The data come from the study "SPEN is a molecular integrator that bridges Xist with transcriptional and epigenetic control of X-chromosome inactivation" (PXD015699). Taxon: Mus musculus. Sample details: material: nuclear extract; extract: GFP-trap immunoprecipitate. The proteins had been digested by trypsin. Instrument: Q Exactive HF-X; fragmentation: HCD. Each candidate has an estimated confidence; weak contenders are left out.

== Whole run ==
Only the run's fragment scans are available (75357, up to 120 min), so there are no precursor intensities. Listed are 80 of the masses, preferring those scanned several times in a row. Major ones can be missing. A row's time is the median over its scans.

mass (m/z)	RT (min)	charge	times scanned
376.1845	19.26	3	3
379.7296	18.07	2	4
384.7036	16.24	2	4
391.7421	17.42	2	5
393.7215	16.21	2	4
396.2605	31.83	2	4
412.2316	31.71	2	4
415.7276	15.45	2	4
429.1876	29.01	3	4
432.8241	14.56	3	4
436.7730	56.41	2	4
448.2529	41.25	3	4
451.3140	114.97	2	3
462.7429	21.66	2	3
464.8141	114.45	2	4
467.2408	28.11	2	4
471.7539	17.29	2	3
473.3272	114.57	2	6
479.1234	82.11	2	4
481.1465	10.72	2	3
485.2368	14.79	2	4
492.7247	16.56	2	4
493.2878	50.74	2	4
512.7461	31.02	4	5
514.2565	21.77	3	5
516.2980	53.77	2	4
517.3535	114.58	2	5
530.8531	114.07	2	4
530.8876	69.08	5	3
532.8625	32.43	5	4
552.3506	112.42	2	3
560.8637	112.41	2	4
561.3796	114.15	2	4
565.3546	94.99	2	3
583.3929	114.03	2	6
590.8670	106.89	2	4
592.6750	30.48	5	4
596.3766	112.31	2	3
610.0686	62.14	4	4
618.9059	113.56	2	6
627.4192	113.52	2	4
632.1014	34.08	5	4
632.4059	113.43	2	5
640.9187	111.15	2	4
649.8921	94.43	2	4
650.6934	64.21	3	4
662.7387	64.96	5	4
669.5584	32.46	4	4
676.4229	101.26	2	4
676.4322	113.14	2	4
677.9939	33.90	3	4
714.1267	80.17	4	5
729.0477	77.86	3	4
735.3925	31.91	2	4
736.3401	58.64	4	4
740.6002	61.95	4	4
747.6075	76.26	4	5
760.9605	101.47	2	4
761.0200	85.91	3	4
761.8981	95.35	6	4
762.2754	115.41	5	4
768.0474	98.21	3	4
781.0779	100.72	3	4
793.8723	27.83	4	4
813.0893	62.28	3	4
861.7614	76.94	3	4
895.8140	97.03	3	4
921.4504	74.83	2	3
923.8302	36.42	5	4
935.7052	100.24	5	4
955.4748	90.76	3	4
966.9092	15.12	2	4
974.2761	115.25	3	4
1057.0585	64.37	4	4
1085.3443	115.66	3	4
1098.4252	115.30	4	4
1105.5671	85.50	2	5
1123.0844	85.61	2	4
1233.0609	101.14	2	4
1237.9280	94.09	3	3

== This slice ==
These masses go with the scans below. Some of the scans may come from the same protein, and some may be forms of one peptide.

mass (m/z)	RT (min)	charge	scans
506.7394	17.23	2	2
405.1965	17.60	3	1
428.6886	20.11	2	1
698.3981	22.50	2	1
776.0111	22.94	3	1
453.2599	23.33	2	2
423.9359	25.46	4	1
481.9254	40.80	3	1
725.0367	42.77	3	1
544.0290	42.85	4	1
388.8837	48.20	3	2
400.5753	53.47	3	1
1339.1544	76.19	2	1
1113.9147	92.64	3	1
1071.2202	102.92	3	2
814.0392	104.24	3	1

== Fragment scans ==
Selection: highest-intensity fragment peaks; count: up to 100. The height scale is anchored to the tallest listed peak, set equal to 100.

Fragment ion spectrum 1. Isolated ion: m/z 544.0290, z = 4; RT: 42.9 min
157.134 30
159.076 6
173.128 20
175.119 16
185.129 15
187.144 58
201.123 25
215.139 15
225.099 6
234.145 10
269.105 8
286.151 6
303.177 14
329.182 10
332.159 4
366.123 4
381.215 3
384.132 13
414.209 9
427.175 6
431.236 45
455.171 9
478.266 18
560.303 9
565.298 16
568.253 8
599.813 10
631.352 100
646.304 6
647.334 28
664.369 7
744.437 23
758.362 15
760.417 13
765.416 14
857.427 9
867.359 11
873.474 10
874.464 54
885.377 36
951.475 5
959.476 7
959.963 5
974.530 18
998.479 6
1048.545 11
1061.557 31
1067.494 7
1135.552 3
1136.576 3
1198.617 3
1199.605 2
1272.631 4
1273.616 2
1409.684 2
Fragment matches: 234.145 is y2 | 381.215 is y3 | 478.266 is y4 | 565.298 is y5 | 647.334 is b19^3+ | 664.369 is y6 | 765.416 is y7 | 959.476 is y18^2+ | 1048.545 is y9 | 1272.631 is y11 | 1409.684 is y12
Proposed peptide: AALSAAAAHHHSPWTVSPFSK (99%)

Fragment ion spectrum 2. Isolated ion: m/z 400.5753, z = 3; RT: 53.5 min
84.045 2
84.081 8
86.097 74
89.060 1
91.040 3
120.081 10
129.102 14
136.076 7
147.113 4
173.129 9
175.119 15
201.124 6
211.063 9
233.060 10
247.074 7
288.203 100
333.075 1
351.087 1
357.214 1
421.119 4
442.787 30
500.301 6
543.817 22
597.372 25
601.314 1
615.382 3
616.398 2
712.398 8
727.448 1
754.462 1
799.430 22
Fragment matches: 86.097 is imm(L/I) | 173.129 is a2 | 175.119 is y1 | 201.124 is b2 | 288.203 is y2 | 442.787 is y7^2+ | 500.301 is y8^2+ | 543.817 is y9^2+ | 597.372 is y5-H2O | 615.382 is y5 | 754.462 is y6-NH3
Proposed peptide: LSDLRVIDLR (99%)

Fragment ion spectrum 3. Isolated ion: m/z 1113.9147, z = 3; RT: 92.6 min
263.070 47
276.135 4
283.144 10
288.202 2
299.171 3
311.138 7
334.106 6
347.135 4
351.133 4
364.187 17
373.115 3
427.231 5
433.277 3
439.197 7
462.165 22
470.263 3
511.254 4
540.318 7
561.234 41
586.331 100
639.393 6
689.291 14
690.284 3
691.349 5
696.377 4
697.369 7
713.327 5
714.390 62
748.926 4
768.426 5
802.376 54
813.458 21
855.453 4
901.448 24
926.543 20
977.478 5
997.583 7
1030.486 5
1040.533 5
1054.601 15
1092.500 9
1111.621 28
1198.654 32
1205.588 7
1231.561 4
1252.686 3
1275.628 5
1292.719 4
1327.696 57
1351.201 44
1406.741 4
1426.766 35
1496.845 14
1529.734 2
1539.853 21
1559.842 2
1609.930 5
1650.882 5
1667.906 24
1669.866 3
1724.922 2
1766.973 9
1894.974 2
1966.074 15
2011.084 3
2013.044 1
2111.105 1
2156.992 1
Fragment matches: 364.187 is b3 | 433.277 is y4 | 511.254 is b4 | 748.926 is y15^2+ | 1351.201 is y26^2+ | 1406.741 is y27-NH3^2+ | 1496.845 is y15 | 1609.930 is y16 | 2011.084 is y20
Proposed peptide: SIYFQPPSFYVSAQDLPNIENGGVAVLTGKK (90%)

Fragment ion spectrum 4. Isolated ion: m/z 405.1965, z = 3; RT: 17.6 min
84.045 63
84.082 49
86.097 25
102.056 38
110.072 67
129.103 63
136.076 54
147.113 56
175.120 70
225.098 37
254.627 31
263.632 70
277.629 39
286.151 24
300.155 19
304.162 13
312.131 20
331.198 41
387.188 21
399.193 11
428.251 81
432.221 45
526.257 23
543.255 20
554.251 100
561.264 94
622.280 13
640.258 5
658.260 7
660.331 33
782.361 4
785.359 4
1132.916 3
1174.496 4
Fragment matches: 84.045 is imm(E-H2O) | 102.056 is a1 | 110.072 is imm(H) | 175.120 is y1 | 277.629 is b4^2+ | 286.151 is b2 | 304.162 is y2 | 432.221 is y3 | 526.257 is a4 | 543.255 is y4-H2O | 554.251 is b4 | 561.264 is y4 | 660.331 is y5 | 782.361 is b6
Proposed peptide: ERMHVEQER (99%)

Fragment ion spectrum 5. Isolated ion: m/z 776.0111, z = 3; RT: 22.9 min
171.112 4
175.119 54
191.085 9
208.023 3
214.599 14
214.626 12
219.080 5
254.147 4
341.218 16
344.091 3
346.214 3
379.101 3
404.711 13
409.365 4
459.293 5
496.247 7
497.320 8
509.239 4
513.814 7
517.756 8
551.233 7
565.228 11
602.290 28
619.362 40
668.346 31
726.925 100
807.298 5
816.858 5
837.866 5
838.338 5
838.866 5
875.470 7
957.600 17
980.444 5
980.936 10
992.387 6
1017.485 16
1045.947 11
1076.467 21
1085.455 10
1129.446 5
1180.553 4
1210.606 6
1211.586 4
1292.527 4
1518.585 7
Fragment matches: 175.119 is y1 | 191.085 is a2 | 219.080 is b2 | 404.711 is y7^2+ | 509.239 is y9-NH3^2+ | 517.756 is y9^2+ | 565.228 is b10^2+ | 807.298 is b7 | 837.866 is b14^2+ | 980.444 is y17-NH3^2+ | 992.387 is b9 | 1017.485 is y9-NH3 | 1045.947 is y18-NH3^2+ | 1076.467 is b19^2+ | 1129.446 is b10 | 1180.553 is y10-NH3 | 1292.527 is b11 | 1518.585 is b13
Proposed peptide: SMMGDREGQHYPERHGGPER (90%)

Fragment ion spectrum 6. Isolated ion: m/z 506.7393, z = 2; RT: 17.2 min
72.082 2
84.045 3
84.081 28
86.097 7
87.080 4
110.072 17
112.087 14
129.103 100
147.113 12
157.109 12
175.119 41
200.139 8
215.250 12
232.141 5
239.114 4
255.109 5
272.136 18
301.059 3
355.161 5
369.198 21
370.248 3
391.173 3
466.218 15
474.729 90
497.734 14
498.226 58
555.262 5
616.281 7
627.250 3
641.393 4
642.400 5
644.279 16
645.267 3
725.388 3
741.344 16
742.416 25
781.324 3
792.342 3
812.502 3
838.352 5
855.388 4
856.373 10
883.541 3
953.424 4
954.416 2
Fragment matches: 84.045 is imm(E-H2O) | 110.072 is imm(H) | 112.087 is imm(R-NH3) | 157.109 is y1-H2O | 175.119 is y1 | 232.141 is y2 | 255.109 is b2-NH3 | 272.136 is b2 | 369.198 is y3 | 391.173 is b6^2+ | 497.734 is precursor-H2O^2+ | 498.226 is precursor-NH3^2+ | 555.262 is y5 | 616.281 is a5 | 627.250 is b5-NH3 | 644.279 is b5 | 741.344 is y6 | 838.352 is b7 | 856.373 is y7
Proposed peptide: RDWGEHGR (99%)

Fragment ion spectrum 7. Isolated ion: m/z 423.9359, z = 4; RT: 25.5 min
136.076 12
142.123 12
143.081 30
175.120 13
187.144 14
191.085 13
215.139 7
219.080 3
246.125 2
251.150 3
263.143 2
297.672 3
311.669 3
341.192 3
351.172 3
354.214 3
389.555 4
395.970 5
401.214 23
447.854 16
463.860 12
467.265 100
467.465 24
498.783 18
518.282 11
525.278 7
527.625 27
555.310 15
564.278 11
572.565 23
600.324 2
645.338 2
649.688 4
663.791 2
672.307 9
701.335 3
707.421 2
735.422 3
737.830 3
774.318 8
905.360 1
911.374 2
Fragment matches: 136.076 is imm(Y) | 175.120 is y1 | 191.085 is a2 | 219.080 is b2 | 351.172 is y5^2+ | 401.214 is y3 | 463.860 is b12^3+ | 564.278 is y4 | 663.791 is y11-NH3^2+ | 672.307 is y11^2+ | 701.335 is y5 | 737.830 is y12^2+
Proposed peptide: SMMGDREGQHYPER (99%)

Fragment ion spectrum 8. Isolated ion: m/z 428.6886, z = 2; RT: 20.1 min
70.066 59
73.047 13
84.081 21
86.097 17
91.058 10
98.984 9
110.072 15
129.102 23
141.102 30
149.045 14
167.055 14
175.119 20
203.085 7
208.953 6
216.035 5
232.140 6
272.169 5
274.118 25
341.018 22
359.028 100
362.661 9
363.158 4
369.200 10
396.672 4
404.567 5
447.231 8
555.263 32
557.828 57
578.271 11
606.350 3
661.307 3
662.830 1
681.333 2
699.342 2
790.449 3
Relative to scan 6, the neutral mass is about 156.10 Da lighter. The peaks in common include that scan's y1, y2, y3 and y5.
Fragment matches: 110.072 is imm(H) | 175.119 is y1 | 232.140 is y2 | 274.118 is a2 | 362.661 is y6-NH3^2+ | 369.200 is y3 | 555.263 is y5
Proposed peptide: DWGEHGR (95%)

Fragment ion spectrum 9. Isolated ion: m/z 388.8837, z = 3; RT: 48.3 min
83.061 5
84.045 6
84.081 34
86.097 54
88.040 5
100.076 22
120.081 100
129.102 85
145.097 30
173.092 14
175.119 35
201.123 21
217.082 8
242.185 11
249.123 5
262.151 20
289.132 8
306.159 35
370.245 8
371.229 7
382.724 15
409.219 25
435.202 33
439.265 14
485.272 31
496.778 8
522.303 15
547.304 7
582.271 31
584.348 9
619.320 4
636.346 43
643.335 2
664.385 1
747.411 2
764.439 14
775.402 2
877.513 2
Fragment matches: 84.081 is imm(K-NH3) | 86.097 is imm(L/I) | 88.040 is imm(D) | 120.081 is imm(F) | 145.097 is a2 | 173.092 is b2 | 175.119 is y1 | 217.082 is internal-TD | 242.185 is internal-LK | 262.151 is y2 | 382.724 is y6^2+ | 409.219 is y3 | 439.265 is y7^2+ | 496.778 is y8^2+ | 522.303 is y4 | 547.304 is y9^2+ | 619.320 is y5-NH3 | 636.346 is y5 | 643.335 is b6 | 747.411 is y6-NH3 | 764.439 is y6
Proposed peptide: ATDLKNLFSR (99%)

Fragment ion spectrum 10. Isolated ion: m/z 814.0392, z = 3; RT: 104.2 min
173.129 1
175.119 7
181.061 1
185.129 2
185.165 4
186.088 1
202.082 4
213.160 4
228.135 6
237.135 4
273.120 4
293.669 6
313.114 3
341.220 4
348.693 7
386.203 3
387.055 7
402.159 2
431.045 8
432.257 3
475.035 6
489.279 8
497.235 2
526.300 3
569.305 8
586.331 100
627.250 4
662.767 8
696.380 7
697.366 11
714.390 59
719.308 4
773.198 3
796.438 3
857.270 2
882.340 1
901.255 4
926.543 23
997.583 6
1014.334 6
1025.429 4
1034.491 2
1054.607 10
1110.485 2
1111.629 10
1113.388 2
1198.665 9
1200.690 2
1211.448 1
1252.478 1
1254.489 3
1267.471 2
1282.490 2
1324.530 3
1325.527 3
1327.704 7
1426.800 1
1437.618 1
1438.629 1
Fragment matches: none
Proposed peptide: unassigned

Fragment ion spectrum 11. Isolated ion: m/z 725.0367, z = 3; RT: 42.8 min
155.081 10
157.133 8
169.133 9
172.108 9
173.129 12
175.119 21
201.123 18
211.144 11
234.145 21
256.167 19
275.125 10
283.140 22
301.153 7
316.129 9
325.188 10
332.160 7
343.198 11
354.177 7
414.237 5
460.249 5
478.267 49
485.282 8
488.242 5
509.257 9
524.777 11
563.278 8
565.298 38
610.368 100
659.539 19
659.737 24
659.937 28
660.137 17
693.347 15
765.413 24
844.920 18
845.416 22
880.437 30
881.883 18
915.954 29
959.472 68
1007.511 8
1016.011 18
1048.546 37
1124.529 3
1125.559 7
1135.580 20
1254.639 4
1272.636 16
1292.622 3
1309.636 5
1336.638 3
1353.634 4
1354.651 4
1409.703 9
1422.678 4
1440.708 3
Same neutral mass as scan 1, in a different charge state and at about the same time. Shared peaks include scan 1's y2, y4, y5, y7, y9, y11, y12 and y18^2+.
Fragment matches: 173.129 is internal-LS-CO | 201.123 is internal-LS | 234.145 is y2 | 256.167 is b3 | 275.125 is internal-HH | 301.153 is internal-SAAA | 325.188 is b4-H2O | 332.160 is internal-SPF | 343.198 is b4 | 414.237 is b5 | 478.267 is y4 | 524.777 is y9^2+ | 563.278 is b12^2+ | 565.298 is y5 | 765.413 is y7 | 844.920 is y15^2+ | 845.416 is y15^2+ iso1 | 880.437 is y16^2+ | 915.954 is y17^2+ | 959.472 is y18^2+ | 1016.011 is y19^2+ | 1048.546 is y9 | 1125.559 is b12 | 1135.580 is y10 | 1254.639 is y11-H2O | 1272.636 is y11 | 1409.703 is y12
Proposed peptide: AALSAAAAHHHSPWTVSPFSK (99%)

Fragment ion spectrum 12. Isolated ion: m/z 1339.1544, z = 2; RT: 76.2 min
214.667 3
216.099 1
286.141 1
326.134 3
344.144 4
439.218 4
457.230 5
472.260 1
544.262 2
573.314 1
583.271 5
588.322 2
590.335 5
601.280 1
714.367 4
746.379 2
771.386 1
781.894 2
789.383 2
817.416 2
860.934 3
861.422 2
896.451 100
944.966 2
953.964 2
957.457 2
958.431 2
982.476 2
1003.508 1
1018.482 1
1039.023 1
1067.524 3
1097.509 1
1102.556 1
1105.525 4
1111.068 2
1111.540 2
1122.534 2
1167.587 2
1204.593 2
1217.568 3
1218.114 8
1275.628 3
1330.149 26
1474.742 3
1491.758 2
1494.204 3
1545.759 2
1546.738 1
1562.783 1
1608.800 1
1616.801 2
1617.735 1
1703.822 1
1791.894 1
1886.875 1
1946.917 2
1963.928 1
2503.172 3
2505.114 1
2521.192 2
Fragment matches: 286.141 is internal-LGD | 326.134 is b3-H2O | 344.144 is b3 | 439.218 is b4-H2O | 457.230 is b4 | 472.260 is y4-NH3 | 544.262 is b5 | 573.314 is y5-NH3 | 583.271 is b6-H2O | 590.335 is y5 | 601.280 is b6 | 714.367 is b7 | 746.379 is y16^2+ | 771.386 is b8 | 781.894 is y17^2+ | 789.383 is y7-NH3 | 817.416 is y18^2+ | 860.934 is y19^2+ | 896.451 is y20^2+ | 944.966 is y21-H2O^2+ | 953.964 is y21^2+ | 957.457 is b10 | 982.476 is y22^2+ | 1018.482 is y10-NH3 | 1039.023 is y23^2+ | 1067.524 is y24^2+ | 1097.509 is b12-H2O | 1105.525 is y11-NH3 | 1122.534 is y11 | 1167.587 is y26^2+ | 1204.593 is y12-NH3 | 1218.114 is y27^2+ | 1275.628 is y13-NH3 | 1330.149 is precursor-H2O^2+ | 1474.742 is y16-NH3 | 1491.758 is y16 | 1545.759 is y17-NH3 | 1562.783 is y17 | 1616.801 is y18-NH3 | 1703.822 is y19-NH3 | 1791.894 is y20 | 1946.917 is y22-NH3 | 1963.928 is y22 | 2503.172 is b28
Proposed peptide: [Acetyl]-AETLSGLGDASAAGAAAVSSAASETGTRR (99%)

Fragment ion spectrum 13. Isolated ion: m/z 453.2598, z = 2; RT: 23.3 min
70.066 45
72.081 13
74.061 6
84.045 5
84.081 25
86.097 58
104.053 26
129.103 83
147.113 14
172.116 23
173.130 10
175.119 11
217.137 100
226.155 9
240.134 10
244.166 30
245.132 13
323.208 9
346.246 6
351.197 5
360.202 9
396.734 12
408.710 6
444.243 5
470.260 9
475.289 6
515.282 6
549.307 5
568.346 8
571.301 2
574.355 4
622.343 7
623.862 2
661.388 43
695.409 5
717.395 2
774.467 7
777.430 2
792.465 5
Fragment matches: 72.081 is imm(V) | 84.045 is imm(E-H2O) | 84.081 is imm(K-NH3) | 86.097 is imm(L/I) | 104.053 is imm(M) | 129.103 is y1-H2O | 147.113 is y1 | 217.137 is a2 | 245.132 is b2 | 346.246 is y3 | 444.243 is internal-SVEK | 475.289 is y4 | 574.355 is y5 | 661.388 is y6 | 774.467 is y7
Proposed peptide: MISVEKAK (99%)

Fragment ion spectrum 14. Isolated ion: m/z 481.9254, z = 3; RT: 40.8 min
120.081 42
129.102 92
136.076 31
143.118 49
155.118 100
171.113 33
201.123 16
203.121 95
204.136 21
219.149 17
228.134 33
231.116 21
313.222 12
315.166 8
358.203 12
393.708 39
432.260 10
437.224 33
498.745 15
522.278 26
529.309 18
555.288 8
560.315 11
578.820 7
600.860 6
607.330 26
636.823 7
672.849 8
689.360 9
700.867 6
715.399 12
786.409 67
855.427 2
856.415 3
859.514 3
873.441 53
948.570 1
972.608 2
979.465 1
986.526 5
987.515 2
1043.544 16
Fragment matches: 143.118 is internal-GL-CO | 171.113 is internal-GL | 201.123 is internal-LS | 203.121 is a2 | 228.134 is internal-GLG | 231.116 is b2 | 393.708 is y6^2+ | 437.224 is y7^2+ | 522.278 is y9^2+ | 560.315 is y4 | 578.820 is y10^2+ | 607.330 is y11^2+ | 672.849 is y12^2+ | 689.360 is y5 | 786.409 is y6 | 855.427 is y7-H2O | 856.415 is y7-NH3 | 873.441 is y7 | 986.526 is y8 | 1043.544 is y9
Proposed peptide: VMGLGLSPEEKQR (99%)

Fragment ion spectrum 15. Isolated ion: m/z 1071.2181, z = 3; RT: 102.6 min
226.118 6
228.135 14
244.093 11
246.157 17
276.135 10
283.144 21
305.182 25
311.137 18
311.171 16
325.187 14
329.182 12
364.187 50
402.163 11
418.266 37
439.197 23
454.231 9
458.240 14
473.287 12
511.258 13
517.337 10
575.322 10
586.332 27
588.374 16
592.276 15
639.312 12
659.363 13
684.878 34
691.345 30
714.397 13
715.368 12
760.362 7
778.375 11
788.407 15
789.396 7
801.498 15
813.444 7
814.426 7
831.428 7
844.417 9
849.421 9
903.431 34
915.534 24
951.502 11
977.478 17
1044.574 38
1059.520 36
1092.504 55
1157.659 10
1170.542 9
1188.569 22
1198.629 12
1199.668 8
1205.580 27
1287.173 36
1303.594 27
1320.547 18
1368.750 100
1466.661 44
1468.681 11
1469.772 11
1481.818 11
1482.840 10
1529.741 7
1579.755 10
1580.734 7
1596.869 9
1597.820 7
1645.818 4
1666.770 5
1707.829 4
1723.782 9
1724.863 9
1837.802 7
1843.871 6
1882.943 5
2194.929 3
Relative to scan 3, the neutral mass is about 128.09 Da lighter. Recurring here: that scan's b3 and b4. Shifted by that mass, divided by the ion's charge: that scan's y4 to 305.182 (y3 here), y15 to 1368.750 (y14 here), y15^2+ to 684.878 (y14^2+ here), y16 to 1481.818 (y15 here), y26^2+ to 1287.173 (y25^2+ here).
Fragment matches: 228.135 is internal-GVA | 305.182 is y3 | 325.187 is internal-LPN | 364.187 is b3 | 402.163 is internal-SAQD | 418.266 is y4 | 439.197 is internal-YFQ | 454.231 is internal-QDLP | 511.258 is b4 | 517.337 is y5 | 588.374 is y6 | 592.276 is internal-PPSFY | 639.312 is b5 | 684.878 is y14^2+ | 691.345 is internal-PPSFYV | 801.498 is y9 | 903.431 is b8-NH3 | 915.534 is y10 | 1044.574 is y11 | 1157.659 is y12 | 1287.173 is y25^2+ | 1368.750 is y14 | 1481.818 is y15 | 1596.869 is y16 | 1843.871 is b16
Proposed peptide: SIYFQPPSFYVSAQDLPNIENGGVAVLTGK (90%)

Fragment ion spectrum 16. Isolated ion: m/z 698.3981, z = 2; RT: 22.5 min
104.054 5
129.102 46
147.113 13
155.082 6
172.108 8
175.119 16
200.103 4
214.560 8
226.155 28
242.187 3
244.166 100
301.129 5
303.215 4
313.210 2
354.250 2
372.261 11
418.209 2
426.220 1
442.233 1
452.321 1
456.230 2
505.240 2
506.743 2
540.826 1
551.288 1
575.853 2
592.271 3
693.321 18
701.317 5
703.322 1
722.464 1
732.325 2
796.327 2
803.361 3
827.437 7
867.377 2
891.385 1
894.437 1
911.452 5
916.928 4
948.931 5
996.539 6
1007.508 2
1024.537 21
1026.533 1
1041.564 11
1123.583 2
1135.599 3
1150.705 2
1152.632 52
Fragment matches: 104.054 is imm(M) | 129.102 is y1-H2O | 147.113 is y1 | 226.155 is y2-H2O | 242.187 is internal-IK | 244.166 is y2 | 354.250 is y3-H2O | 372.261 is y3 | 452.321 is internal-PLIK | 456.230 is b8^2+ | 575.853 is y10^2+ | 701.317 is b6 | 911.452 is b8 | 996.539 is a9 | 1007.508 is b9-NH3 | 1024.537 is b9 | 1135.599 is b10-NH3 | 1150.705 is y10 | 1152.632 is b10
Proposed peptide: MNGQNRPLIKPK (99%)

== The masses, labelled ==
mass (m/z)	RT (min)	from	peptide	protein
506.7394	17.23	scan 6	RDWGEHGR	Safb
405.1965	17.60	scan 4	ERMHVEQER	Safb
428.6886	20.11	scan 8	DWGEHGR	Safb
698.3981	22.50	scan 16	MNGQNRPLIKPK	Gata2 (or a close relative)
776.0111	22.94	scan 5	SMMGDREGQHYPERHGGPER	Safb
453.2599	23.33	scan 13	MISVEKAK	Safb (or a close relative)
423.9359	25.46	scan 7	SMMGDREGQHYPER	Safb
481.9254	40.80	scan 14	VMGLGLSPEEKQR	Aifm1
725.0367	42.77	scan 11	AALSAAAAHHHSPWTVSPFSK	Gata2
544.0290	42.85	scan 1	AALSAAAAHHHSPWTVSPFSK	Gata2
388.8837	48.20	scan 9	ATDLKNLFSR	Safb
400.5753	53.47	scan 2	LSDLRVIDLR	Safb (or a close relative)
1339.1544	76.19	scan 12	[Acetyl]-AETLSGLGDASAAGAAAVSSAASETGTRR	Safb
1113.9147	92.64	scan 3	SIYFQPPSFYVSAQDLPNIENGGVAVLTGKK	Aifm1
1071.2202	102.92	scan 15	SIYFQPPSFYVSAQDLPNIENGGVAVLTGK	Aifm1
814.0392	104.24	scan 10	unassigned	-

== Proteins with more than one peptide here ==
- Scans 1, 11 and 16: 2 peptides of Endothelial transcription factor GATA-2 (Gata2, O09100). These scans cover residues 103-123 and 325-336 of its 480 residues. 1 of the peptides could also come from a close relative.
- Scans 2, 4, 5, 6, 7, 8, 9, 12 and 13: 9 peptides of Scaffold attachment factor B1 (Safb, D3YXK2). These scans cover residues 2-40, 441-450, 498-505, 693-701, 792-811 and 840-847 of its 937 residues. 2 of the peptides could also come from a close relative.
- Scans 3, 14 and 15: 3 peptides of Apoptosis-inducing factor 1, mitochondrial (Aifm1, Q9Z0X1). These scans cover residues 98-110 and 201-231 of its 612 residues.